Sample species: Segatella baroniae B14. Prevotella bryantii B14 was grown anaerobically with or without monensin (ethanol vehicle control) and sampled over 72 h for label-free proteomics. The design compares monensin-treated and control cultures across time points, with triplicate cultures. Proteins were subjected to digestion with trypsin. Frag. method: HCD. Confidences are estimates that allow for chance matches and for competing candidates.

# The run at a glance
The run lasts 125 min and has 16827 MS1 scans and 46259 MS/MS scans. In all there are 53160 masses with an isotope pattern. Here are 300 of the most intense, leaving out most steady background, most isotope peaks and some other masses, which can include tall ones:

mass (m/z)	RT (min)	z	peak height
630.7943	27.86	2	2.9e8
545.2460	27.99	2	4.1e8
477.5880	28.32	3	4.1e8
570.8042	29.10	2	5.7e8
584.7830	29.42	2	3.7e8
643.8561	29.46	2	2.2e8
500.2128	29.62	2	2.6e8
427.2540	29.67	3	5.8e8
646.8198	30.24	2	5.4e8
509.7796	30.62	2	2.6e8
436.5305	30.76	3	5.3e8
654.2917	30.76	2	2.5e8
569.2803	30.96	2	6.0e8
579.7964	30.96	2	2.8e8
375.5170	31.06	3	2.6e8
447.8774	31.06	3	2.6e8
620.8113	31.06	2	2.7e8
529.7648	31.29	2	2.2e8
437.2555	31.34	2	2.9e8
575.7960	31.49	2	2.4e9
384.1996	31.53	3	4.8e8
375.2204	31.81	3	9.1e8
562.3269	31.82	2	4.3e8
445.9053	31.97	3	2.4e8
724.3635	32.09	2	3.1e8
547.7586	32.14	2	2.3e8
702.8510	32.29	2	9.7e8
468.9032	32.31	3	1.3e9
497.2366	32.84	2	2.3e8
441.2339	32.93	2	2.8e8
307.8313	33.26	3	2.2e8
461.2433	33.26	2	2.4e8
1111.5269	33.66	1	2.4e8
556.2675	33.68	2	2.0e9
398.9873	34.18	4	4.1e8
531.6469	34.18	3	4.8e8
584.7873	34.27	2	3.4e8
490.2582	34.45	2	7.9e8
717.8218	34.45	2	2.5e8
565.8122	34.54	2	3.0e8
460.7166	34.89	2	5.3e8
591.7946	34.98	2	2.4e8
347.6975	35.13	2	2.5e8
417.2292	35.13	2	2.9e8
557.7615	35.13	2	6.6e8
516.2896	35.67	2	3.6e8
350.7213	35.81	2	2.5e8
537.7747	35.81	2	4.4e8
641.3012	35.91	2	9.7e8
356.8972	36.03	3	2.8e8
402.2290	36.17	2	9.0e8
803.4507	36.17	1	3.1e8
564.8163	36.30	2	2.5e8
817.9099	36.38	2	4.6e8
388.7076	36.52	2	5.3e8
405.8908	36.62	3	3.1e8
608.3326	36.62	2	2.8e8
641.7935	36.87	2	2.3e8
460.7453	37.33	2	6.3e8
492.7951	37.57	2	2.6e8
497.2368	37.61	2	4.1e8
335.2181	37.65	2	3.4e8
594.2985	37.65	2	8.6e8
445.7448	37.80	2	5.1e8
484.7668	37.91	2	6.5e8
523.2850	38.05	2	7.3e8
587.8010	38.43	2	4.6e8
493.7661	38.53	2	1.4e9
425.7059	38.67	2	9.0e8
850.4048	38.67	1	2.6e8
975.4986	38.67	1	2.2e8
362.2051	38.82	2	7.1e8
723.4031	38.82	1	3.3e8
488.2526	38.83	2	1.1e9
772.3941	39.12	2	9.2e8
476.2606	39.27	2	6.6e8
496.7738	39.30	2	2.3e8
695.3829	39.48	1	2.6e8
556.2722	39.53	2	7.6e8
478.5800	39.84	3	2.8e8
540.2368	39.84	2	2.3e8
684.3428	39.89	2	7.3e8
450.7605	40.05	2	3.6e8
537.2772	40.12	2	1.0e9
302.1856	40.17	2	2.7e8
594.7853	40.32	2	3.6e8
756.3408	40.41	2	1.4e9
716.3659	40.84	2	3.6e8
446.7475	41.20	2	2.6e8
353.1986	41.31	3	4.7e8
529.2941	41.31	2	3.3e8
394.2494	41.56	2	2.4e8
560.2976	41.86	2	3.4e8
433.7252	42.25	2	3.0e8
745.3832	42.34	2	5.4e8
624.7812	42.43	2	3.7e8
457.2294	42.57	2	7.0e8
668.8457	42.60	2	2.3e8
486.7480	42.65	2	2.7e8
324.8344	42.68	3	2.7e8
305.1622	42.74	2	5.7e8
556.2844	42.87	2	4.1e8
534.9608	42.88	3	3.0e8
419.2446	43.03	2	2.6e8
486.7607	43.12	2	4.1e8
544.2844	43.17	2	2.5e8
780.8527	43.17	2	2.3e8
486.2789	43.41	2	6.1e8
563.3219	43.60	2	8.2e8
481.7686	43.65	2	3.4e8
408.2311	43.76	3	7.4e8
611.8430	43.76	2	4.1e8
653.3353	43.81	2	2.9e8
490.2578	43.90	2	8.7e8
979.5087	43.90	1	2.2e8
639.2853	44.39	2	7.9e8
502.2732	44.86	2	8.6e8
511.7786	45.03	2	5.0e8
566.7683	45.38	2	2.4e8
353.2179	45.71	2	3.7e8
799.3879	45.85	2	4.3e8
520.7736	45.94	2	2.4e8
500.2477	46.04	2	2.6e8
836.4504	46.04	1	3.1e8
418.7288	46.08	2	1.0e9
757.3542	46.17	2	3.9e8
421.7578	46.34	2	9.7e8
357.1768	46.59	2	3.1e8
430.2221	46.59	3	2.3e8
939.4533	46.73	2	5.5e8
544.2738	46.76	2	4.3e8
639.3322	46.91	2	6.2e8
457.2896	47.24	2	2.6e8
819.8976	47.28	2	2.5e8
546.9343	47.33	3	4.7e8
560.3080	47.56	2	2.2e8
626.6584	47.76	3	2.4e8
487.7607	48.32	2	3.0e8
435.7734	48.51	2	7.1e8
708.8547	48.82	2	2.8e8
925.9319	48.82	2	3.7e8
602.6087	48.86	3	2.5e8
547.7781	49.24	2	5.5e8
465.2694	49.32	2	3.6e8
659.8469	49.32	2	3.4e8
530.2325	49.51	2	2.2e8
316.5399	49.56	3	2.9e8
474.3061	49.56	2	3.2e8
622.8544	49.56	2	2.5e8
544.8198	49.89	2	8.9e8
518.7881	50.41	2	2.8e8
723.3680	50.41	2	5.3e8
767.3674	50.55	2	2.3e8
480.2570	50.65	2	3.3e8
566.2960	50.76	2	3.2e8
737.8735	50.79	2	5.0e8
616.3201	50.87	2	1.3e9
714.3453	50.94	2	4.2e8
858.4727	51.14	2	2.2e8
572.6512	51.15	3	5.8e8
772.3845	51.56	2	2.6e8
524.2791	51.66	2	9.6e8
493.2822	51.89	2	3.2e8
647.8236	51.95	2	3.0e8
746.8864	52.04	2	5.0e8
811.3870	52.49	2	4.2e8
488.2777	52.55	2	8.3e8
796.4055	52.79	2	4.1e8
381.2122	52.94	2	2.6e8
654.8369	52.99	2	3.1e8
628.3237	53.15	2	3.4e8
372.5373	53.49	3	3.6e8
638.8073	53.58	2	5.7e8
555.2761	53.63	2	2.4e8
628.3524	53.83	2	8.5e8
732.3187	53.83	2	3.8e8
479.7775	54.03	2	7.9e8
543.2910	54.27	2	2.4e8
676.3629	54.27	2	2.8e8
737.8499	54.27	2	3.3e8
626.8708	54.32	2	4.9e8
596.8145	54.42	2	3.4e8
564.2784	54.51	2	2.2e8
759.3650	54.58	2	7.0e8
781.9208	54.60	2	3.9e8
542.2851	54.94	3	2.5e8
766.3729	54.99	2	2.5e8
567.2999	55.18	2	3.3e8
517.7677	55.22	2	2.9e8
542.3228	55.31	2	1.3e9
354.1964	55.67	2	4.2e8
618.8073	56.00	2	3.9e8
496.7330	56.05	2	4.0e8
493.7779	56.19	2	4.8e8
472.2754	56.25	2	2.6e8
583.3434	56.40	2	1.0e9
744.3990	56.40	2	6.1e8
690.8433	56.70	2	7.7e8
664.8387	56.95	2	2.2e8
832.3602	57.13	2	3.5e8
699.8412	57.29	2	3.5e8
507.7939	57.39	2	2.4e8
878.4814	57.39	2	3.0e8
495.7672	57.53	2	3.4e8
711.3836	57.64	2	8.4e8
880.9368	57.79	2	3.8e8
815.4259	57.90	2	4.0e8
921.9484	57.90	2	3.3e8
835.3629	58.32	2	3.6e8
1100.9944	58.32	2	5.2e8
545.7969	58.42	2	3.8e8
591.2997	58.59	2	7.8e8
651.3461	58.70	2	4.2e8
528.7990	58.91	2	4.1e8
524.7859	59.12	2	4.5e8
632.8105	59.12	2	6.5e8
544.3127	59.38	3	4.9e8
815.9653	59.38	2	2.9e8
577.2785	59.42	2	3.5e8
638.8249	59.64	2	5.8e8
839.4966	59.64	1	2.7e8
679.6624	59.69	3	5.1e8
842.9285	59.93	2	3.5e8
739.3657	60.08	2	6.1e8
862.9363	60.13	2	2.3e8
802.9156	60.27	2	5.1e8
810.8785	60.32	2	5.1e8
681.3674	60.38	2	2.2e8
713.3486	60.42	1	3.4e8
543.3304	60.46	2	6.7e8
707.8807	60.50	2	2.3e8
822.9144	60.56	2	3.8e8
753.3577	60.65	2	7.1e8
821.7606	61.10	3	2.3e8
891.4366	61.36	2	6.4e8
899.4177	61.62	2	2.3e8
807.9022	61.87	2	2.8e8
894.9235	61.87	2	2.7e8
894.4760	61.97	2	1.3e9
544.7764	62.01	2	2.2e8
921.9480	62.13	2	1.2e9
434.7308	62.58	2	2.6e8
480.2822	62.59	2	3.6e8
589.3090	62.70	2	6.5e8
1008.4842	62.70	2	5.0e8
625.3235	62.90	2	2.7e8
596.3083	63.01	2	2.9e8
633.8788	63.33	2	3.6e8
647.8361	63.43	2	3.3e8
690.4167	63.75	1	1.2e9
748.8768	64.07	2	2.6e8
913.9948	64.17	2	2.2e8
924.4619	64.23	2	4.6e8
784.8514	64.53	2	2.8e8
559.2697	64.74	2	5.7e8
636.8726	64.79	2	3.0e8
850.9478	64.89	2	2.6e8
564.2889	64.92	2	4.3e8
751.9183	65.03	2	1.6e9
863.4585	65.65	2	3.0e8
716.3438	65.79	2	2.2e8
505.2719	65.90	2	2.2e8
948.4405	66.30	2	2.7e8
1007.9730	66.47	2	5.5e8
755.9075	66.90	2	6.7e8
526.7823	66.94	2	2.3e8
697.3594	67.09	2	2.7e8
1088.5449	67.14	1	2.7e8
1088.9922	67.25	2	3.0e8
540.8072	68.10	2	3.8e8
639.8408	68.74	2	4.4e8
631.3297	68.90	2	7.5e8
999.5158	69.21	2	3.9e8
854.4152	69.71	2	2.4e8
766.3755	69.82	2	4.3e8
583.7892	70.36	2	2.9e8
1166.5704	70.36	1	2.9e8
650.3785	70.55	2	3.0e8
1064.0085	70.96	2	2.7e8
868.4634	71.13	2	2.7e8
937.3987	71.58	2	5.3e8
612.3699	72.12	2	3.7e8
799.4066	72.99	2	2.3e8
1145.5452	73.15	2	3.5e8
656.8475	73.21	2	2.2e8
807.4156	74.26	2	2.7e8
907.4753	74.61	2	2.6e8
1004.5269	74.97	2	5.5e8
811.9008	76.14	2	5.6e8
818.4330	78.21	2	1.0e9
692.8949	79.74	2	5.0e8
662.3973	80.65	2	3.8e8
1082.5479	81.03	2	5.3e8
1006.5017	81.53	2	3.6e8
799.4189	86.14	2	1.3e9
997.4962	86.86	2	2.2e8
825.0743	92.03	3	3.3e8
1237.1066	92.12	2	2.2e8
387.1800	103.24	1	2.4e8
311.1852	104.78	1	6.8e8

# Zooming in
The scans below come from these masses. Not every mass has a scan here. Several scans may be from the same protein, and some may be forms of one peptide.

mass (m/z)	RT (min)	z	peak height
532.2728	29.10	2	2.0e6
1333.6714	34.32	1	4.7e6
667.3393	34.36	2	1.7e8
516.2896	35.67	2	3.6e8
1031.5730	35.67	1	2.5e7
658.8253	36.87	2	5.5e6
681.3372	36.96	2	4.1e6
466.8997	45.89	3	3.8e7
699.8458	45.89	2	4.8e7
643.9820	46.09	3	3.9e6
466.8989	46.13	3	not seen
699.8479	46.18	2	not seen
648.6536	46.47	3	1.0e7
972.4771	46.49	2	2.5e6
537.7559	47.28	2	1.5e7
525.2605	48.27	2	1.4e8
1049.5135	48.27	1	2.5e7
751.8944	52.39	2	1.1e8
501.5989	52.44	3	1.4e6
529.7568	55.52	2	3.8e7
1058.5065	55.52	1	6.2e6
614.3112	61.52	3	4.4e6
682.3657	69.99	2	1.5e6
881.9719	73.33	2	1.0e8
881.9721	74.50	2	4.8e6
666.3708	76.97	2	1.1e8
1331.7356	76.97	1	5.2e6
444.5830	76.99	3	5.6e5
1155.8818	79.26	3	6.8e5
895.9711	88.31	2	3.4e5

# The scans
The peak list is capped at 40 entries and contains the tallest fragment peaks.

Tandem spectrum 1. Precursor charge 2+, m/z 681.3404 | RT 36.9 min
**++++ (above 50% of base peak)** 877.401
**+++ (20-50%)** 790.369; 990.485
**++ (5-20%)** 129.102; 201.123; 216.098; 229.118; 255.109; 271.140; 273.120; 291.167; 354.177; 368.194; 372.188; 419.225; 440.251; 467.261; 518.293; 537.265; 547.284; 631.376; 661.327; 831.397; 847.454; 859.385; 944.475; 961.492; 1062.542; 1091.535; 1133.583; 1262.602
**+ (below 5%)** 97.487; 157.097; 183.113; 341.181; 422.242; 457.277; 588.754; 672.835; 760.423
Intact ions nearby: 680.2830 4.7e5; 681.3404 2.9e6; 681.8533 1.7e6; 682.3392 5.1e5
Matched peaks: {"y(5)": 547.284, "y(6)": 661.327, "y(7)": 790.369, "y(8)": 877.401, "y(9)": 990.485, "y(10)": 1091.535, "y(12)": 1262.602, "b(2)": 157.097, "b(3)": 271.140, "b(4)": 372.188, "y(2)-NH3": 273.120, "y(8)-H2O": 859.385, "y(10)-H2O 2+": 537.265, "b(4)-H2O": 354.177, "b(5)-H2O": 467.261, "a(2)": 129.102, "internal-LS-H2O": 183.113, "internal-LS": 201.123, "internal-NT": 216.098}
Match: VGNTLSENGTVS(fo)R
Probability correct: 80%
Runners-up: VGNTLSENGT(fo)VSR - 5%
The peaks do not settle the modification site.

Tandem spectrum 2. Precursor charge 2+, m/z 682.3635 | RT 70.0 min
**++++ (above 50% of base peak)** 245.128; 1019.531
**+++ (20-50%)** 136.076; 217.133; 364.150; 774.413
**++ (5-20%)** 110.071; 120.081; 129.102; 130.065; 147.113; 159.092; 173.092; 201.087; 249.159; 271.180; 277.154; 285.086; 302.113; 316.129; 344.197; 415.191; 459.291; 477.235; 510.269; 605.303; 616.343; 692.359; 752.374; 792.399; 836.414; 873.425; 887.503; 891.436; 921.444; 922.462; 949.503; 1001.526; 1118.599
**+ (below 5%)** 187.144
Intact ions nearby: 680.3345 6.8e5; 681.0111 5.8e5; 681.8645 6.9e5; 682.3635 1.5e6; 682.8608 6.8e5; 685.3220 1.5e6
Matched peaks: {"y(1)": 147.113, "y(4)": 459.291, "y(6)": 774.413, "y(7)": 887.503, "b(2)": 201.087, "b(3)": 364.150, "b(4)": 477.235, "y(1)-H2O": 129.102, "a(2)": 173.092, "Y immonium": 136.076, "W immonium": 159.092}
Match: AEYLIPW(diox)VVNK
Probability correct: 85%
Runners-up: nothing close

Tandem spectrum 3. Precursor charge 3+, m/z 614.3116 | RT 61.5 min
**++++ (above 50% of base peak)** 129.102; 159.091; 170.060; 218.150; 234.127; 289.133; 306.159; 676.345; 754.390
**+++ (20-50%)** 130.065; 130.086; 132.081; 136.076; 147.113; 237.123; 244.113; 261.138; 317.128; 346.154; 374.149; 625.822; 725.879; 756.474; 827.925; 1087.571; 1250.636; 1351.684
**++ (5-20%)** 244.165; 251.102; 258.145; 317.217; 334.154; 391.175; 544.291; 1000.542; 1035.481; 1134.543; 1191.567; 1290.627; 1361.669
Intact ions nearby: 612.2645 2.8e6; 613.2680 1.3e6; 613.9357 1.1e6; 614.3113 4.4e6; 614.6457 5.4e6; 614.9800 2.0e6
Matched peaks: {"y(1)": 147.113, "y(2)": 218.150, "y(3)": 317.217, "y(7)": 756.474, "y(9)": 1000.542, "y(10)": 1087.571, "y(10) 2+": 544.291, "y(11)": 1250.636, "y(11) 2+": 625.822, "y(12)": 1351.684, "y(12) 2+": 676.345, "y(13) 2+": 725.879, "y(14) 2+": 754.390, "y(15) 2+": 827.925, "b(2)": 334.154, "b(3)": 391.175, "y(1)-H2O": 129.102, "y(1)-NH3": 130.086, "a(2)": 306.159, "internal-YS": 251.102, "internal-GVT": 258.145, "Y immonium": 136.076, "W immonium": 159.091}
Match: WFGVTYSEDRPSVVAK
Probability correct: 99%
Runners-up: nothing close

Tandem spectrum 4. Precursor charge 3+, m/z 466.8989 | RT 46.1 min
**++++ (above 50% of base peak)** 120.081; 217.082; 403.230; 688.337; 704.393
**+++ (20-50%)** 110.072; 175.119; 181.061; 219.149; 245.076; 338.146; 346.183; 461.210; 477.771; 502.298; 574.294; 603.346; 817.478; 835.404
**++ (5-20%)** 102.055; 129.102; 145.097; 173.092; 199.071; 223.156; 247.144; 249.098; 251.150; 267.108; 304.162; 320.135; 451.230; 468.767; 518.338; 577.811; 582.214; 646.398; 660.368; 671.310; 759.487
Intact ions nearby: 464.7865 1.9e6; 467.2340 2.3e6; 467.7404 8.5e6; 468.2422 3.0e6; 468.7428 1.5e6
Matched peaks: {"y(1)": 175.119, "y(2)": 304.162, "y(3)": 403.230, "y(4)": 502.298, "y(5)": 603.346, "y(6)": 704.393, "y(7)": 817.478, "y(8) 2+": 477.771, "y(10) 2+": 577.811, "b(2)": 245.076, "b(5)": 582.214, "y(8)-H2O 2+": 468.767, "a(2)": 217.082, "internal-HL-CO": 223.156, "internal-EH-H2O": 249.098, "internal-HL": 251.150, "internal-EH": 267.108, "internal-AEH-H2O": 320.135, "internal-AEH": 338.146, "internal-AEHL": 451.230, "E immonium": 102.055, "H immonium": 110.072}
Match: DEAEHLTTVVER
Probability correct: 99%
Runners-up: nothing close

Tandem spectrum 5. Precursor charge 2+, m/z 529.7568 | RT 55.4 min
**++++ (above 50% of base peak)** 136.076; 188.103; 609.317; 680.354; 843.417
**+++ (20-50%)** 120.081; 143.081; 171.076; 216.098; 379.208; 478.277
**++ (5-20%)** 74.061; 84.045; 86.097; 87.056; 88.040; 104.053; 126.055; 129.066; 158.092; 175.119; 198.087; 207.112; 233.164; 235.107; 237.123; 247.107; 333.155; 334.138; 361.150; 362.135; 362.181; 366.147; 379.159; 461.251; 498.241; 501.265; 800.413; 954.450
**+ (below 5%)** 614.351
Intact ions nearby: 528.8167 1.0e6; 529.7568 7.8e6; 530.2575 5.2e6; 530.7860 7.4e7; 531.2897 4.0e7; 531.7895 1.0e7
Matched peaks: {"y(1)": 175.119, "y(3)": 379.208, "y(4)": 478.277, "y(5)": 609.317, "y(6)": 680.354, "y(7)": 843.417, "b(2)": 216.098, "b(3)": 379.159, "y(1)-NH3": 158.092, "y(3)-NH3": 362.181, "y(4)-NH3": 461.251, "b(2)-H2O": 198.087, "b(3)-H2O": 361.150, "b(3)-NH3": 362.135, "a(1)": 87.056, "a(2)": 188.103, "internal-YA-CO": 207.112, "internal-YA": 235.107, "internal-YAM": 366.147, "T immonium": 74.061, "M immonium": 104.053, "F immonium": 120.081, "Y immonium": 136.076}
Match: NTYAMVGFR
Probability correct: 99%
Runners-up: nothing close

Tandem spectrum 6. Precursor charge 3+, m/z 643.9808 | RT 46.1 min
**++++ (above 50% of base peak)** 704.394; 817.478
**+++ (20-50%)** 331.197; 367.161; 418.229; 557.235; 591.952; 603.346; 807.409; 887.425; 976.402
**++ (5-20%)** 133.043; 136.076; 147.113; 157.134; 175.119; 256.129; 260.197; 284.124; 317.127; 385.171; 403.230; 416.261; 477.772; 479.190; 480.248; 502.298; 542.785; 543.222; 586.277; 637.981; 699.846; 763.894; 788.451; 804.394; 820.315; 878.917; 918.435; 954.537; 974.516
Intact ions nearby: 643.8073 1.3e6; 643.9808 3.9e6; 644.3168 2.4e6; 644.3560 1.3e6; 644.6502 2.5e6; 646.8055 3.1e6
Against scan 4, this peptide measures about 531.25 Da heavier. The peaks in common include that scan's y(1), y(3), y(4), y(5), y(6), y(7) and y(8) 2+.
Matched peaks: {"y(1)": 175.119, "y(3)": 403.230, "y(4)": 502.298, "y(5)": 603.346, "y(6)": 704.394, "y(7)": 817.478, "y(8)": 954.537, "y(8) 2+": 477.772, "y(12) 2+": 699.846, "y(13) 2+": 763.894, "y(14) 2+": 807.409, "y(15) 2+": 887.425, "y(15) 3+": 591.952, "b(3)": 317.127, "b(9)": 976.402, "b(10) 2+": 557.235, "y(15)-NH3 2+": 878.917, "prec-H2O 3+": 637.981, "C(cam) immonium": 133.043}
Match: GVC(cam)SKDEAEHLTTVVER
Probability correct: 99%
Runners-up: nothing close

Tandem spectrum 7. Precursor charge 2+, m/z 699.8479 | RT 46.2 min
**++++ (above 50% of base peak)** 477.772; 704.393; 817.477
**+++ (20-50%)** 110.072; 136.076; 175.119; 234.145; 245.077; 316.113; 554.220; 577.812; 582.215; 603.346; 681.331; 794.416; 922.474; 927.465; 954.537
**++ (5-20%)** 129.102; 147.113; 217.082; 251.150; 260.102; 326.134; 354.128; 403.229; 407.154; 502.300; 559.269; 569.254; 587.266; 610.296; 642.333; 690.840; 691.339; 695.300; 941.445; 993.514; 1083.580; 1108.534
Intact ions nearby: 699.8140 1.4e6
Same neutral mass as scan 4, in a different charge state and at about the same time. Shared peaks include scan 4's y(1), y(3), y(4), y(5), y(6), y(7), y(8) 2+ and y(10) 2+.
Matched peaks: {"y(1)": 175.119, "y(3)": 403.229, "y(4)": 502.300, "y(5)": 603.346, "y(6)": 704.393, "y(7)": 817.477, "y(8)": 954.537, "y(8) 2+": 477.772, "y(9)": 1083.580, "y(10) 2+": 577.812, "y(11) 2+": 642.333, "b(2)": 245.077, "b(3)": 316.113, "b(5)": 582.215, "b(6)": 695.300, "a(2)": 217.082, "a(5)": 554.220, "prec-H2O 2+": 690.840, "prec-NH3 2+": 691.339, "internal-HL": 251.150, "H immonium": 110.072}
Match: DEAEHLTTVVER
Probability correct: 99%
Runners-up: nothing close

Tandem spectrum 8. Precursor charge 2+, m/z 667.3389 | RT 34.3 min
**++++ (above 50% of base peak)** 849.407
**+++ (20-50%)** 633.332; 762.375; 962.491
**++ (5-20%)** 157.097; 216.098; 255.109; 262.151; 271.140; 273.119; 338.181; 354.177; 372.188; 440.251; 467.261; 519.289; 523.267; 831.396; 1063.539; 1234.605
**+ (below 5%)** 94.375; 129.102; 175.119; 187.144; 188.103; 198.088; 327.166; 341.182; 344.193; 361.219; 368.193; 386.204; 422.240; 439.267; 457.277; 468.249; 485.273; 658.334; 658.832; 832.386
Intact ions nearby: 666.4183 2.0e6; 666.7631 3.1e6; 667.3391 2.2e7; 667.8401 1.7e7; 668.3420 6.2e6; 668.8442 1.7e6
Matched peaks: {"y(1)": 175.119, "y(2)": 262.151, "y(3)": 361.219, "y(5)": 519.289, "y(6)": 633.332, "y(7)": 762.375, "y(8)": 849.407, "y(9)": 962.491, "y(10)": 1063.539, "y(12)": 1234.605, "b(2)": 157.097, "b(3)": 271.140, "b(4)": 372.188, "b(5)": 485.273, "y(3)-NH3": 344.193, "y(8)-H2O": 831.396, "y(8)-NH3": 832.386, "y(10)-H2O 2+": 523.267, "b(4)-H2O": 354.177, "b(5)-H2O": 467.261, "b(5)-NH3": 468.249, "a(2)": 129.102, "a(5)": 457.277, "prec-H2O 2+": 658.334, "prec-NH3 2+": 658.832, "internal-NT-CO": 188.103, "internal-NT-H2O": 198.088, "internal-NT": 216.098, "internal-GNT-H2O": 255.109, "internal-GNT": 273.119, "internal-GNTL": 386.204}
Match: VGNTLSENGTVSR
Probability correct: 99%
Runners-up: nothing close

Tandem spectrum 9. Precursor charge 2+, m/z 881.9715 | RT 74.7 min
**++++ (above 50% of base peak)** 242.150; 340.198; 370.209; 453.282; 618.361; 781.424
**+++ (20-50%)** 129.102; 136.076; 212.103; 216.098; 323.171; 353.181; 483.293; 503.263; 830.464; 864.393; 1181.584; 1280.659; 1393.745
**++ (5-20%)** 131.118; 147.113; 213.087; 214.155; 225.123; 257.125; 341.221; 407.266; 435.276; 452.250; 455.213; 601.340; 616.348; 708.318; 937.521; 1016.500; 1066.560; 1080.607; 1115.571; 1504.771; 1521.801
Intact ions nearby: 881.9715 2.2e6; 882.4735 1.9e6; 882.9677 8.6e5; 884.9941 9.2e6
Matched peaks: {"y(3)": 407.266, "y(5)": 618.361, "y(6)": 781.424, "y(8)": 937.521, "y(9)": 1066.560, "y(10)": 1181.584, "y(11)": 1280.659, "y(12)": 1393.745, "y(13)": 1521.801, "b(2)": 242.150, "b(3)": 370.209, "b(4)": 483.293, "y(5)-NH3": 601.340, "y(13)-NH3": 1504.771, "b(2)-NH3": 225.123, "b(3)-NH3": 353.181, "a(2)": 214.155, "internal-PN": 212.103, "internal-QQ": 257.125, "internal-PNK": 340.198, "internal-QLV": 341.221, "internal-PNKL": 453.282, "internal-YPNK": 503.263, "Y immonium": 136.076}
Match: IQQLVDEGVYPNKLF
Probability correct: 99%
Runners-up: nothing close

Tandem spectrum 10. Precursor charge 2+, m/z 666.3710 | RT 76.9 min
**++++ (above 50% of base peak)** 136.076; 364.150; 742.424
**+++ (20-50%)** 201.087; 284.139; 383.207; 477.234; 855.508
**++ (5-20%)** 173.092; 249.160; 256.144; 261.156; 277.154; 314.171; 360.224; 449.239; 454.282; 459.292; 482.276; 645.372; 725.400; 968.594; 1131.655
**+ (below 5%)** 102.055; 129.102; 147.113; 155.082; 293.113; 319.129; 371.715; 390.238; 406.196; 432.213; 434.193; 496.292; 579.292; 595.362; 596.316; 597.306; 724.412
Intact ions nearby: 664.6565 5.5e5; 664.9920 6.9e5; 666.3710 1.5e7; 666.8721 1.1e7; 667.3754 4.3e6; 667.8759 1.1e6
Compared with scan 2, this peptide measures about 31.99 Da lighter. Shared peaks include scan 2's b(2), b(3), b(4), y(1) and y(4). Moved by the same mass: that scan's y(6) to 742.424, y(7) to 855.508.
Matched peaks: {"y(1)": 147.113, "y(2)": 261.156, "y(3)": 360.224, "y(4)": 459.292, "y(5)": 645.372, "y(6)": 742.424, "y(6) 2+": 371.715, "y(7)": 855.508, "y(8)": 968.594, "y(9)": 1131.655, "b(2)": 201.087, "b(3)": 364.150, "b(4)": 477.234, "y(1)-H2O": 129.102, "y(6)-NH3": 725.400, "a(2)": 173.092, "a(4)": 449.239, "internal-YL-CO": 249.160, "internal-PW-CO": 256.144, "internal-YL": 277.154, "internal-PW": 284.139, "internal-EY": 293.113, "internal-PWV": 383.207, "internal-YLI": 390.238, "internal-EYL": 406.196, "internal-PWVV": 482.276, "internal-IPWV": 496.292, "internal-PWVVN": 596.316, "E immonium": 102.055, "Y immonium": 136.076}
Match: AEYLIPWVVNK
Probability correct: 99%
Runners-up: nothing close

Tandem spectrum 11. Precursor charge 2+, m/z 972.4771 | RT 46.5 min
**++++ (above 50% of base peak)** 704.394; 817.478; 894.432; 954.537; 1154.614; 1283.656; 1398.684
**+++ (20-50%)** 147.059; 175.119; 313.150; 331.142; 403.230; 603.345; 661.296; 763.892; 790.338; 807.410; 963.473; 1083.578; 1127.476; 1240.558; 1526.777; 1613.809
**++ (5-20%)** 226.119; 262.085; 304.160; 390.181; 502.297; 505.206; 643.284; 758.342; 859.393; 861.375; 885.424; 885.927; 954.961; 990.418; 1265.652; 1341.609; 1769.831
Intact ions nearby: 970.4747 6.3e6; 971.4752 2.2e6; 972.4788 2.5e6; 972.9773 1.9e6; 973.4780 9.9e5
Compared with scan 6, this peptide measures about 14.02 Da heavier. The peaks in common include that scan's y(3), y(4), y(5), y(6), y(7), y(8), y(13) 2+ and y(14) 2+. Moved by the same mass, divided by the ion's charge: scan 6's b(3) to 331.142, b(9) to 990.418, y(15) 2+ to 894.432.
Matched peaks: {"y(1)": 175.119, "y(2)": 304.160, "y(3)": 403.230, "y(4)": 502.297, "y(5)": 603.345, "y(6)": 704.394, "y(7)": 817.478, "y(8)": 954.537, "y(9)": 1083.578, "y(10)": 1154.614, "y(11)": 1283.656, "y(12)": 1398.684, "y(13)": 1526.777, "y(13) 2+": 763.892, "y(14)": 1613.809, "y(14) 2+": 807.410, "y(15) 2+": 894.432, "b(3)": 331.142, "b(6)": 661.296, "b(7)": 790.338, "b(8)": 861.375, "b(9)": 990.418, "b(10)": 1127.476, "b(11)": 1240.558, "b(12)": 1341.609, "b(16)": 1769.831, "b(16) 2+": 885.424, "y(11)-H2O": 1265.652, "b(6)-H2O": 643.284, "prec-H2O 2+": 963.473, "internal-C(pam)S": 262.085, "internal-C(pam)SK": 390.181, "internal-C(pam)SKD": 505.206, "b(16) 2+ 13C": 885.927}
Match: GVC(pam)SKDEAEHLTTVVER
Probability correct: 90%
Runners-up: nothing close

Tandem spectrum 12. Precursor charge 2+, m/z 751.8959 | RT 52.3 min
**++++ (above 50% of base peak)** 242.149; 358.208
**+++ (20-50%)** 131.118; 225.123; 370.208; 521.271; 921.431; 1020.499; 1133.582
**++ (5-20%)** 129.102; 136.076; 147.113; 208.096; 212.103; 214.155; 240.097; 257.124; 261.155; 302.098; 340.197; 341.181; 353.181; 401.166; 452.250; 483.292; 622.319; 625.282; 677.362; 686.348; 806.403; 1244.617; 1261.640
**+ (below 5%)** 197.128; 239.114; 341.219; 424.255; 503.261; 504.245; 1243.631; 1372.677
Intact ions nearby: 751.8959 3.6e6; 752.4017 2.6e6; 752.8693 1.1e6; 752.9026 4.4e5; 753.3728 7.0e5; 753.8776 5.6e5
Compared with scan 9, the neutral mass is about 260.15 Da lighter. Shared peaks include that scan's b(2), b(3) and b(4). Shifted by that mass: scan 9's y(3) to 147.113 (y(1) here), y(5) to 358.208 (y(3) here), y(6) to 521.271 (y(4) here), y(8) to 677.362 (y(6) here), y(9) to 806.403 (y(7) here).
Matched peaks: {"y(1)": 147.113, "y(2)": 261.155, "y(3)": 358.208, "y(4)": 521.271, "y(6)": 677.362, "y(7)": 806.403, "y(8)": 921.431, "y(9)": 1020.499, "y(10)": 1133.582, "y(11)": 1261.640, "b(2)": 242.149, "b(3)": 370.208, "b(4)": 483.292, "y(1)-H2O": 129.102, "y(3)-H2O": 340.197, "y(3)-NH3": 341.181, "y(4)-H2O": 503.261, "y(4)-NH3": 504.245, "y(11)-H2O": 1243.631, "y(11)-NH3": 1244.617, "y(11)-H2O 2+": 622.319, "y(12)-NH3": 1372.677, "y(12)-H2O 2+": 686.348, "b(2)-NH3": 225.123, "b(3)-NH3": 353.181, "a(2)": 214.155, "internal-PN": 212.103, "internal-QQ": 257.124, "internal-DEG": 302.098, "internal-QLV": 341.219, "internal-VDEG": 401.166, "Y immonium": 136.076}
Match: IQQLVDEGVYPNK
Probability correct: 99%
Runners-up: nothing close

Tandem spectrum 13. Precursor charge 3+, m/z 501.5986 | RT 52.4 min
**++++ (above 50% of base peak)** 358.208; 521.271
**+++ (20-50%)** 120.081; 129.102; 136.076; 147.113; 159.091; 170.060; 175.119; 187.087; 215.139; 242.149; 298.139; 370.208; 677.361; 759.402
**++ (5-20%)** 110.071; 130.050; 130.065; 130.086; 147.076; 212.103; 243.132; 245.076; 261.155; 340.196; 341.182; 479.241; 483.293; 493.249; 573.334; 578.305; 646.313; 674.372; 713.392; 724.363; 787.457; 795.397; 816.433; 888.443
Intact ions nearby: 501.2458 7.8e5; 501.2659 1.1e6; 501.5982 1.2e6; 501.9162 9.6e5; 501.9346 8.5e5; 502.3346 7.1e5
The same neutral mass as scan 12, in a different charge state and at about the same time. The peaks in common include scan 12's b(2), b(3), b(4), y(1), y(2), y(3), y(4) and y(6).
Matched peaks: {"y(1)": 147.113, "y(2)": 261.155, "y(3)": 358.208, "y(4)": 521.271, "y(6)": 677.361, "b(2)": 242.149, "b(3)": 370.208, "b(4)": 483.293, "y(1)-H2O": 129.102, "y(1)-NH3": 130.086, "y(3)-H2O": 340.196, "y(3)-NH3": 341.182, "internal-PN": 212.103, "internal-DE": 245.076, "Y immonium": 136.076}
Match: IQQLVDEGVYPNK
Probability correct: 99%
Runners-up: nothing close

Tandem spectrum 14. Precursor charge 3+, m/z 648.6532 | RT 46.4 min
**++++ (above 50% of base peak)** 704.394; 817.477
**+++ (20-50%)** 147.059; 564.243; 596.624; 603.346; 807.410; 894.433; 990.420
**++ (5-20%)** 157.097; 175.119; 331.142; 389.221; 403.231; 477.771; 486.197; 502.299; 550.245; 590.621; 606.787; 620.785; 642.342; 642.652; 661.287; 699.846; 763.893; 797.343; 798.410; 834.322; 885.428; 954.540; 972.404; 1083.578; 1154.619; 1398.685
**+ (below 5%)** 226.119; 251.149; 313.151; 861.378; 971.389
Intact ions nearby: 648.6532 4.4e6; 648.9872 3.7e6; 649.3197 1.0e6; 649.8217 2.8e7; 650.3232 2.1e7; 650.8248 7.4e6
The same neutral mass as scan 11, in a different charge state and at about the same time. The peaks in common include that scan's y(7), y(8), y(9), y(10), y(12), y(13) 2+, y(14) 2+ and y(15) 2+.
Matched peaks: {"y(1)": 175.119, "y(3)": 403.231, "y(4)": 502.299, "y(5)": 603.346, "y(6)": 704.394, "y(7)": 817.477, "y(8)": 954.540, "y(8) 2+": 477.771, "y(9)": 1083.578, "y(10)": 1154.619, "y(12)": 1398.685, "y(12) 2+": 699.846, "y(13) 2+": 763.893, "y(14) 2+": 807.410, "y(15) 2+": 894.433, "y(15) 3+": 596.624, "b(2)": 157.097, "b(3)": 331.142, "b(8)": 861.378, "b(9)": 990.420, "b(10) 2+": 564.243, "b(11) 2+": 620.785, "b(16) 2+": 885.428, "y(14)-H2O 2+": 798.410, "b(9)-H2O": 972.404, "prec-H2O 3+": 642.652, "internal-HL": 251.149}
Match: GVC(pam)SKDEAEHLTTVVER
Probability correct: 90%
Runners-up: nothing close

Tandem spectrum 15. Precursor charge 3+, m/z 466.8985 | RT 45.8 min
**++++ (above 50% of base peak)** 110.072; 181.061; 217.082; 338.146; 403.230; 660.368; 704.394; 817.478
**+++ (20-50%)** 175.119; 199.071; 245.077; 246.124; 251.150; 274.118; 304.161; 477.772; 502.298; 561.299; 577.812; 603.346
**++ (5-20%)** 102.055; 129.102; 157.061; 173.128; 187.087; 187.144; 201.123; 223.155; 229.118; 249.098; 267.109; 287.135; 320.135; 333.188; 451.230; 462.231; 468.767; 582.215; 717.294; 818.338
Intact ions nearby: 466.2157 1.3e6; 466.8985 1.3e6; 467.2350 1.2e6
Same precursor as scan 4 and at about the same time. Recurring here: that scan's y(2), y(3), y(4), y(5), y(6), y(7), y(8) 2+ and y(10) 2+.
Matched peaks: {"y(1)": 175.119, "y(2)": 304.161, "y(3)": 403.230, "y(4)": 502.298, "y(5)": 603.346, "y(6)": 704.394, "y(7)": 817.478, "y(8) 2+": 477.772, "y(10) 2+": 577.812, "b(2)": 245.077, "b(5)": 582.215, "y(2)-NH3": 287.135, "y(8)-H2O 2+": 468.767, "a(2)": 217.082, "internal-TV-CO": 173.128, "internal-TV": 201.123, "internal-HL-CO": 223.155, "internal-VE": 229.118, "internal-EH-H2O": 249.098, "internal-HL": 251.150, "internal-EH": 267.109, "internal-AEH-H2O": 320.135, "internal-AEH": 338.146, "internal-AEHL": 451.230, "E immonium": 102.055, "H immonium": 110.072}
Match: DEAEHLTTVVER
Probability correct: 99%
Runners-up: nothing close

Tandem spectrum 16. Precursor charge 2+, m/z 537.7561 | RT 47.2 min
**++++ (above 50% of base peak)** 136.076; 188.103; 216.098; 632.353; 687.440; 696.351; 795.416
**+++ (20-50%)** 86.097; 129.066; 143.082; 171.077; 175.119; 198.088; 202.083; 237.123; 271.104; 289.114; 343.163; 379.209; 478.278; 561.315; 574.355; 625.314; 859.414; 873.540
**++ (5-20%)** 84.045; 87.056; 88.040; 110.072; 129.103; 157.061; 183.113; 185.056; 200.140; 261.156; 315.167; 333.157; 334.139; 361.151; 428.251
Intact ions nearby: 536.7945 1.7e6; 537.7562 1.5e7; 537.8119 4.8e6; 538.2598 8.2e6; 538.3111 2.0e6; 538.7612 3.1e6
Compared with scan 5, the neutral mass is about 16.00 Da heavier. The peaks in common include scan 5's b(2), y(1), y(3) and y(4). Moved by the same mass: that scan's y(5) to 625.314, y(6) to 696.351, y(7) to 859.414.
Matched peaks: {"y(1)": 175.119, "y(3)": 379.209, "y(4)": 478.278, "y(5)": 625.314, "y(6)": 696.351, "y(7)": 859.414, "b(2)": 216.098, "y(5)-CH4SO": 561.315, "y(6)-CH4SO": 632.353, "y(7)-CH4SO": 795.416, "b(2)-H2O": 198.088, "b(3)-H2O": 361.151, "a(1)": 87.056, "a(2)": 188.103, "Y immonium": 136.076}
Match: NTYAM(ox)VGFR
Probability correct: 99%
Runners-up: nothing close

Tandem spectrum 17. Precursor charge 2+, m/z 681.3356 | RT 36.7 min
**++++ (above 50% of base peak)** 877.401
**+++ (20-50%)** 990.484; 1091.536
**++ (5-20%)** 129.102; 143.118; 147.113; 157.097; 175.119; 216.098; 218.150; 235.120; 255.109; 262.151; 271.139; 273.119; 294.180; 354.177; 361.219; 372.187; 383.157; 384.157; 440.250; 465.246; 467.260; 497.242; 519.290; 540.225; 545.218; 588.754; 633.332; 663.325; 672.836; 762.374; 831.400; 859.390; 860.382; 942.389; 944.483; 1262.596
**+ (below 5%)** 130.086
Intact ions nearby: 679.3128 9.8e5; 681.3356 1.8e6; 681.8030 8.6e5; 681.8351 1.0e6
Relative to scan 8, this peptide measures about 27.99 Da heavier. The peaks in common include scan 8's b(3), b(4), y(1), y(2), y(3), y(5), y(6) and y(7). Moved by the same mass: that scan's y(8) to 877.401, y(9) to 990.484, y(10) to 1091.536, y(12) to 1262.596.
Matched peaks: {"y(1)": 175.119, "y(2)": 262.151, "y(3)": 361.219, "y(5)": 519.290, "y(6)": 633.332, "y(7)": 762.374, "y(8)": 877.401, "y(9)": 990.484, "y(10)": 1091.536, "y(12)": 1262.596, "b(2)": 157.097, "b(3)": 271.139, "b(4)": 372.187, "y(8)-H2O": 859.390, "y(8)-NH3": 860.382, "b(4)-H2O": 354.177, "b(5)-H2O": 467.260, "a(2)": 129.102, "internal-NT": 216.098, "internal-GNT-H2O": 255.109, "internal-GNT": 273.119}
Match: VGNTLS(fo)ENGTVSR
Probability correct: 90%
Runners-up: nothing close

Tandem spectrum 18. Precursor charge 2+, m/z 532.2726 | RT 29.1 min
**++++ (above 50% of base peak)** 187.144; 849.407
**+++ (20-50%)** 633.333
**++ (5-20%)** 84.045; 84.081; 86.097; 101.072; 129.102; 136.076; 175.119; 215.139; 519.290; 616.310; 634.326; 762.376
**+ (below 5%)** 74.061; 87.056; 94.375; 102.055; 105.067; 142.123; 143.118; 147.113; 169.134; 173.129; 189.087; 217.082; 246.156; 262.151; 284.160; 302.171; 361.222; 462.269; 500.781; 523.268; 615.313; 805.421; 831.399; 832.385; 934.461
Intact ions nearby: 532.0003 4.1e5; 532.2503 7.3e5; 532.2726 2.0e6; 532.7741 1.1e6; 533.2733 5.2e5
Against scan 8, the neutral mass is about 270.13 Da lighter. Recurring here: that scan's y(1), y(2), y(3), y(5), y(6), y(7) and y(8). Shifted by that mass: scan 8's b(5) to 215.139 (b(2) here).
Matched peaks: {"y(1)": 175.119, "y(2)": 262.151, "y(3)": 361.222, "y(4)": 462.269, "y(5)": 519.290, "y(6)": 633.333, "y(7)": 762.376, "y(8)": 849.407, "b(2)": 215.139, "b(3)": 302.171, "y(6)-NH3": 616.310, "y(8)-H2O": 831.399, "y(8)-NH3": 832.385, "b(3)-H2O": 284.160, "a(1)": 74.061, "a(2)": 187.144, "prec-H2O 2+": 523.268, "internal-SE-CO": 189.087, "internal-SE": 217.082, "E-H2O immonium": 84.045, "L/I immonium": 86.097, "N immonium": 87.056, "E immonium": 102.055}
Match: TLSENGTVSR
Probability correct: 99%
Runners-up: nothing close

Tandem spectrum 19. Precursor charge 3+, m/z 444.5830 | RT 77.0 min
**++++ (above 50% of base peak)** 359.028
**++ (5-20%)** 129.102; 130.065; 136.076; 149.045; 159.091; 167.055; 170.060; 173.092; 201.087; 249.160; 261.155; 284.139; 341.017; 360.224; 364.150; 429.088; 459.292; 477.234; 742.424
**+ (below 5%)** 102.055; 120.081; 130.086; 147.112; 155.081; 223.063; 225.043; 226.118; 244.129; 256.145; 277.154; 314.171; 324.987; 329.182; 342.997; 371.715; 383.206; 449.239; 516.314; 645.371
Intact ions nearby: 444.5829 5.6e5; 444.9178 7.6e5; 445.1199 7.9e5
The same neutral mass as scan 10, in a different charge state and at about the same time. Recurring here: that scan's b(4), y(1), y(2), y(3), y(4), y(5), y(6) and y(6) 2+.
Matched peaks: {"y(1)": 147.112, "y(2)": 261.155, "y(3)": 360.224, "y(4)": 459.292, "y(5)": 645.371, "y(6)": 742.424, "y(6) 2+": 371.715, "b(2)": 201.087, "b(3)": 364.150, "b(4)": 477.234, "y(1)-H2O": 129.102, "y(1)-NH3": 130.086, "y(2)-NH3": 244.129, "a(2)": 173.092, "a(4)": 449.239, "internal-PWV": 383.206, "E immonium": 102.055, "Y immonium": 136.076, "W immonium": 159.091}
Match: AEYLIPWVVNK
Probability correct: 99%
Runners-up: nothing close

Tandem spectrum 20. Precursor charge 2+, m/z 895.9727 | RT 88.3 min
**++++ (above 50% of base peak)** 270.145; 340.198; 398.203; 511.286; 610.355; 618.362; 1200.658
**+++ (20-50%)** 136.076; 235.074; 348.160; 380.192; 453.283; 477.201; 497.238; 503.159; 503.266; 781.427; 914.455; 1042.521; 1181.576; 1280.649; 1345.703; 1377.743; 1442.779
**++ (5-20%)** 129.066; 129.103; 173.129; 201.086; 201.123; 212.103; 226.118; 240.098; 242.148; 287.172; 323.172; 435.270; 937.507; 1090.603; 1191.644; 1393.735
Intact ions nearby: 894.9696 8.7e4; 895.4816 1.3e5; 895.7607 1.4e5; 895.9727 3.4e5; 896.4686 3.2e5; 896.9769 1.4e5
Compared with scan 9, the neutral mass is about 28.00 Da heavier. Shared peaks include that scan's y(5), y(6), y(8), y(10), y(11) and y(12). Moved by the same mass: that scan's b(2) to 270.145, b(3) to 398.203, b(4) to 511.286.
Matched peaks: {"y(5)": 618.362, "y(6)": 781.427, "y(8)": 937.507, "y(10)": 1181.576, "y(11)": 1280.649, "y(12)": 1393.735, "b(2)": 270.145, "b(3)": 398.203, "b(4)": 511.286, "b(5)": 610.355, "b(3)-H2O": 380.192, "a(2)": 242.148, "internal-PN": 212.103, "internal-PNK": 340.198, "internal-PNKL": 453.283, "Y immonium": 136.076}
Match: (fo)-IQQLVDEGVYPNKLF
Probability correct: 90%
Runners-up: nothing close

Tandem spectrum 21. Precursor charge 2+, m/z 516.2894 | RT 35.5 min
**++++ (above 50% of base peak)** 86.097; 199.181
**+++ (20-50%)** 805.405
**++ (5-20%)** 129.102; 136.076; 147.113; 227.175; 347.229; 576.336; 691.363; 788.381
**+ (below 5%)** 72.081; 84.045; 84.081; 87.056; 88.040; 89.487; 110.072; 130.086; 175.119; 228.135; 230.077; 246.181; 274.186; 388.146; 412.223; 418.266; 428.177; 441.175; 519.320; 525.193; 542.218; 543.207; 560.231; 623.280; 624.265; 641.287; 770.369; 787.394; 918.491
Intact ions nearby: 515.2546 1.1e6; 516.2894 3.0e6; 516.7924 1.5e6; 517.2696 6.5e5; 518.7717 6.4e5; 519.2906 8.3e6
Matched peaks: {"y(1)": 147.113, "y(2)": 246.181, "y(3)": 347.229, "y(4)": 418.266, "y(5)": 519.320, "y(6)": 576.336, "y(7)": 691.363, "y(8)": 805.405, "y(9)": 918.491, "b(2)": 227.175, "y(1)-H2O": 129.102, "y(1)-NH3": 130.086, "y(8)-H2O": 787.394, "y(8)-NH3": 788.381, "a(2)": 199.181, "internal-IN": 228.135, "internal-ND": 230.077, "internal-NDGT": 388.146, "V immonium": 72.081, "K-NH3 immonium": 84.081, "L/I immonium": 86.097, "N immonium": 87.056, "D immonium": 88.040}
Match: LINDGTATVK
Probability correct: 99%
Runners-up: nothing close

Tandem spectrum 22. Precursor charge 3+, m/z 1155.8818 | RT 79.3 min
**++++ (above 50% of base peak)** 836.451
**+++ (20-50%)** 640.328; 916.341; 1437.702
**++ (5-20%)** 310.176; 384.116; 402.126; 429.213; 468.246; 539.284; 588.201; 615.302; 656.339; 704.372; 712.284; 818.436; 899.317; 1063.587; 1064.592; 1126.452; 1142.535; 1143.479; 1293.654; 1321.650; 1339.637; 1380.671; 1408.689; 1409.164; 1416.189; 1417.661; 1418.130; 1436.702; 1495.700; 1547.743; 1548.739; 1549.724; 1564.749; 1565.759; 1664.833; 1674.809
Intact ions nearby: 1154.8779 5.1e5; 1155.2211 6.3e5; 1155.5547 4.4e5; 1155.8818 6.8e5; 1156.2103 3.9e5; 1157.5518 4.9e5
Matched peaks: no ion series assigned
Match: unidentified

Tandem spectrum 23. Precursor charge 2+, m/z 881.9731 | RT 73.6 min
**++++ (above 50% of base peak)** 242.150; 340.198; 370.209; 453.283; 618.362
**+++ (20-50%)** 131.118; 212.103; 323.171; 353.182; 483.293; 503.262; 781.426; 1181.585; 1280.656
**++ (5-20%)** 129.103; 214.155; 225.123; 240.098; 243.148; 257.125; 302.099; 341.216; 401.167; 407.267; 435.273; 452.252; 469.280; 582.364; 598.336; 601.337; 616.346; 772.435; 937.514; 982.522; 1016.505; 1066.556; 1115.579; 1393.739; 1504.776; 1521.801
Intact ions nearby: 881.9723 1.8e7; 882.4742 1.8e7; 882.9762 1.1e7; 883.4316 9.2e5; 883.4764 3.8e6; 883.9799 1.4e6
The same precursor as scan 9. The peaks in common include that scan's y(5), y(6), y(8), y(9), y(10), y(11), y(12) and y(13).
Matched peaks: {"y(3)": 407.267, "y(5)": 618.362, "y(6)": 781.426, "y(8)": 937.514, "y(9)": 1066.556, "y(10)": 1181.585, "y(11)": 1280.656, "y(12)": 1393.739, "y(13)": 1521.801, "b(2)": 242.150, "b(3)": 370.209, "b(4)": 483.293, "b(5)": 582.364, "b(9)": 982.522, "y(5)-NH3": 601.337, "y(13)-NH3": 1504.776, "b(2)-NH3": 225.123, "b(3)-NH3": 353.182, "a(2)": 214.155, "internal-PN": 212.103, "internal-QQ": 257.125, "internal-DEG": 302.099, "internal-PNK": 340.198, "internal-VDEG": 401.167, "internal-PNKL": 453.283, "internal-QQLV": 469.280, "internal-YPNK": 503.262}
Match: IQQLVDEGVYPNKLF
Probability correct: 99%
Runners-up: nothing close

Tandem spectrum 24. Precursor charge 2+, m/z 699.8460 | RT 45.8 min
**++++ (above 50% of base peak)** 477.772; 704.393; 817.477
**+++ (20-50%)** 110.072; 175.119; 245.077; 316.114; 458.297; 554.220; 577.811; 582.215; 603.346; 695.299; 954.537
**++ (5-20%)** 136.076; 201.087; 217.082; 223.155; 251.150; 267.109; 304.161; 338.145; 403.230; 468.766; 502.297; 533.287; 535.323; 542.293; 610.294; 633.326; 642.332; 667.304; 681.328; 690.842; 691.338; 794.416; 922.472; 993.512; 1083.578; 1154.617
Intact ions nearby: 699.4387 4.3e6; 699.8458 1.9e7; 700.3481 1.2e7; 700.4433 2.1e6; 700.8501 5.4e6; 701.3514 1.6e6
Same neutral mass as scan 4, in a different charge state and at about the same time. Shared peaks include scan 4's y(2), y(3), y(4), y(5), y(6), y(7), y(8) 2+ and y(10) 2+.
Matched peaks: {"y(1)": 175.119, "y(2)": 304.161, "y(3)": 403.230, "y(4)": 502.297, "y(5)": 603.346, "y(6)": 704.393, "y(7)": 817.477, "y(8)": 954.537, "y(8) 2+": 477.772, "y(9)": 1083.578, "y(9) 2+": 542.293, "y(10)": 1154.617, "y(10) 2+": 577.811, "y(11) 2+": 642.332, "b(2)": 245.077, "b(3)": 316.114, "b(5)": 582.215, "b(6)": 695.299, "y(8)-H2O 2+": 468.766, "y(9)-H2O 2+": 533.287, "y(11)-H2O 2+": 633.326, "a(2)": 217.082, "a(5)": 554.220, "a(6)": 667.304, "prec-H2O 2+": 690.842, "prec-NH3 2+": 691.338, "internal-EA": 201.087, "internal-HL-CO": 223.155, "internal-HL": 251.150, "internal-EH": 267.109, "internal-AEH": 338.145, "H immonium": 110.072}
Match: DEAEHLTTVVER
Probability correct: 99%
Runners-up: nothing close

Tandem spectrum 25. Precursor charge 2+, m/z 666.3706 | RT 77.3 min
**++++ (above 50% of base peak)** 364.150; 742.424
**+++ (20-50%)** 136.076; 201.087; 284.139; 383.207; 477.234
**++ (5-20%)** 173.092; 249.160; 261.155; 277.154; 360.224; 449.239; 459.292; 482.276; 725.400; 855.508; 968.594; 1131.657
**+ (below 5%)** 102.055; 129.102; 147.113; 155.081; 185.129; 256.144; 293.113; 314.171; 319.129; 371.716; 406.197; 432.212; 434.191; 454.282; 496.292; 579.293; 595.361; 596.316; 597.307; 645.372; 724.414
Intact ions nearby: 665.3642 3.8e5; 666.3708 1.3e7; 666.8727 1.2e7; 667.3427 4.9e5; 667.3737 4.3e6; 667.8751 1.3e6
Same neutral mass as scan 19, in a different charge state and at about the same time. The peaks in common include that scan's b(4), y(1), y(2), y(3), y(4), y(5), y(6) and y(6) 2+.
Matched peaks: {"y(1)": 147.113, "y(2)": 261.155, "y(3)": 360.224, "y(4)": 459.292, "y(5)": 645.372, "y(6)": 742.424, "y(6) 2+": 371.716, "y(7)": 855.508, "y(8)": 968.594, "y(9)": 1131.657, "b(2)": 201.087, "b(3)": 364.150, "b(4)": 477.234, "y(1)-H2O": 129.102, "y(6)-NH3": 725.400, "a(2)": 173.092, "a(4)": 449.239, "internal-YL-CO": 249.160, "internal-PW-CO": 256.144, "internal-YL": 277.154, "internal-PW": 284.139, "internal-EY": 293.113, "internal-PWV": 383.207, "internal-EYL": 406.197, "internal-PWVV": 482.276, "internal-IPWV": 496.292, "internal-PWVVN": 596.316, "E immonium": 102.055, "Y immonium": 136.076}
Match: AEYLIPWVVNK
Probability correct: 99%
Runners-up: nothing close

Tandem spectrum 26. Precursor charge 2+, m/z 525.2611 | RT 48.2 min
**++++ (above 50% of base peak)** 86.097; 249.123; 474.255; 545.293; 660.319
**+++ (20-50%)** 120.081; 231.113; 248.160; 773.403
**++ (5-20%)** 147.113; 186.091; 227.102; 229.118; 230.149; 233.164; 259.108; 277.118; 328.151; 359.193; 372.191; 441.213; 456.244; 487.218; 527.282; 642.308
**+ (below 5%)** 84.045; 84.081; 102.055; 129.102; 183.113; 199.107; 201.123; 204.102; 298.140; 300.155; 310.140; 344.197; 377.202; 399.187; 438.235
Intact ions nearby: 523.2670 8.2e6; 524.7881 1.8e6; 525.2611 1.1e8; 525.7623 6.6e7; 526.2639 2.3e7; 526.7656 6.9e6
Matched peaks: {"y(1)": 147.113, "y(2)": 248.160, "y(3)": 377.202, "y(4)": 474.255, "y(5)": 545.293, "y(6)": 660.319, "y(7)": 773.403, "b(2)": 277.118, "y(1)-H2O": 129.102, "y(2)-H2O": 230.149, "y(3)-H2O": 359.193, "y(4)-H2O": 456.244, "y(4)-NH3 2+": 229.118, "y(5)-H2O": 527.282, "y(6)-H2O": 642.308, "b(2)-H2O": 259.108, "b(3)-H2O": 372.191, "b(4)-H2O": 487.218, "a(1)": 102.055, "a(2)": 249.123, "internal-PE-CO": 199.107, "internal-PE": 227.102, "internal-APE": 298.140, "internal-LDA": 300.155, "internal-PET-H2O": 310.140, "internal-PET": 328.151, "internal-APET": 399.187, "E-H2O immonium": 84.045, "K-NH3 immonium": 84.081, "L/I immonium": 86.097, "F immonium": 120.081}
Match: EFLDAPETK
Probability correct: 99%
Runners-up: nothing close

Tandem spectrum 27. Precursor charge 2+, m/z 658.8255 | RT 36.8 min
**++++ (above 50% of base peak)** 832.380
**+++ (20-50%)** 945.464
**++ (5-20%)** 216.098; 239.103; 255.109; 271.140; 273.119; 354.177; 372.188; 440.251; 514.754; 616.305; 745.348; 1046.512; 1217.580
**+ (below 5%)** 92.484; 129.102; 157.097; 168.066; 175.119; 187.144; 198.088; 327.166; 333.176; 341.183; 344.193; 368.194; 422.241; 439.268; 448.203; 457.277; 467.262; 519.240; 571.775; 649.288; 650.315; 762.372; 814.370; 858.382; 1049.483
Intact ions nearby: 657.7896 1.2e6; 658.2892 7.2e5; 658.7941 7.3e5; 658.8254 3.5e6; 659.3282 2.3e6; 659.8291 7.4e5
Compared with scan 8, this peptide measures about 17.03 Da lighter. Shared peaks include scan 8's b(2), b(3), b(4) and y(1). Moved by the same mass: that scan's y(6) to 616.305, y(7) to 745.348, y(8) to 832.380, y(9) to 945.464, y(10) to 1046.512.
Matched peaks: {"y(1)": 175.119, "y(6)": 616.305, "y(7)": 745.348, "y(8)": 832.380, "y(9)": 945.464, "y(10)": 1046.512, "y(12)": 1217.580, "b(2)": 157.097, "b(3)": 271.140, "b(4)": 372.188, "y(3)-NH3": 344.193, "y(8)-H2O": 814.370, "y(10)-H2O 2+": 514.754, "y(11)-H2O 2+": 571.775, "b(4)-H2O": 354.177, "b(5)-H2O": 467.262, "a(2)": 129.102, "prec-NH3 2+": 650.315, "internal-NT-H2O": 198.088, "internal-NT": 216.098, "internal-GNT-H2O": 255.109, "internal-GNT": 273.119}
Match: VGNTLSEN(-nh3)GTVSR
Probability correct: 55%
Runners-up: nothing close

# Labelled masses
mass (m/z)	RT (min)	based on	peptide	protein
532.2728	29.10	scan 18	TLSENGTVSR	Uncharacterized protein (D8DT83)
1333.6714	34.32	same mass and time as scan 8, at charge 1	VGNTLSENGTVSR	Uncharacterized protein (D8DT83)
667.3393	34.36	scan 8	VGNTLSENGTVSR	Uncharacterized protein (D8DT83)
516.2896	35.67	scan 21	LINDGTATVK	Uncharacterized protein (D8DT83)
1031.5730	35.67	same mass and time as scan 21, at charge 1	LINDGTATVK	Uncharacterized protein (D8DT83)
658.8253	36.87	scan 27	VGNTLSEN(-nh3)GTVSR (uncertain)	Uncharacterized protein (D8DT83), if the peptide is right
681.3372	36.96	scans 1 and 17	VGNTLS(fo)ENGTVSR	Uncharacterized protein (D8DT83)
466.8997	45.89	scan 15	DEAEHLTTVVER	Uncharacterized protein (D8DT83)
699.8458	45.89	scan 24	DEAEHLTTVVER	Uncharacterized protein (D8DT83)
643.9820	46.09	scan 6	GVC(cam)SKDEAEHLTTVVER	Uncharacterized protein (D8DT83)
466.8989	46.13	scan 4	DEAEHLTTVVER	Uncharacterized protein (D8DT83)
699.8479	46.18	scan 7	DEAEHLTTVVER	Uncharacterized protein (D8DT83)
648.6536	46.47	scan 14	GVC(pam)SKDEAEHLTTVVER	Uncharacterized protein (D8DT83)
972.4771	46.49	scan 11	GVC(pam)SKDEAEHLTTVVER	Uncharacterized protein (D8DT83)
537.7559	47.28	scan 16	NTYAM(ox)VGFR	Uncharacterized protein (D8DT83)
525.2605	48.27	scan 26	EFLDAPETK	Uncharacterized protein (D8DT83)
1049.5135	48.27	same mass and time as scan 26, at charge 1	EFLDAPETK	Uncharacterized protein (D8DT83)
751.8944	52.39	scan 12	IQQLVDEGVYPNK	Uncharacterized protein (D8DT83)
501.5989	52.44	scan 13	IQQLVDEGVYPNK	Uncharacterized protein (D8DT83)
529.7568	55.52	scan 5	NTYAMVGFR	Uncharacterized protein (D8DT83)
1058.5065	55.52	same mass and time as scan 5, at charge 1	NTYAMVGFR	Uncharacterized protein (D8DT83)
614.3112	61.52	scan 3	WFGVTYSEDRPSVVAK	Uncharacterized protein (D8DT83)
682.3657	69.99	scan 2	AEYLIPW(diox)VVNK	Uncharacterized protein (D8DT83)
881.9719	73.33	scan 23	IQQLVDEGVYPNKLF	Uncharacterized protein (D8DT83)
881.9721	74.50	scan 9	IQQLVDEGVYPNKLF	Uncharacterized protein (D8DT83)
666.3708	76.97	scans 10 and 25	AEYLIPWVVNK	Uncharacterized protein (D8DT83)
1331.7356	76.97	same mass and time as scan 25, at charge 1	AEYLIPWVVNK	Uncharacterized protein (D8DT83)
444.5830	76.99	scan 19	AEYLIPWVVNK	Uncharacterized protein (D8DT83)
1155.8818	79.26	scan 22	unknown	-
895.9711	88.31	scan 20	(fo)-IQQLVDEGVYPNKLF	Uncharacterized protein (D8DT83)

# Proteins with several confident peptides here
- Scans 1, 2, 3, 4, 5, 6, 7, 8, 9, 10, 11, 12, 13, 14, 15, 16, 17, 18, 19, 20, 21, 23, 24, 25 and 26: 11 peptides of Uncharacterized protein (PBR_2836, D8DT83, Segatella baroniae). These scans cover residues 145-183, 233-241, 246-266 and 274-304 of its 304 residues. Scan 27 may belong here too.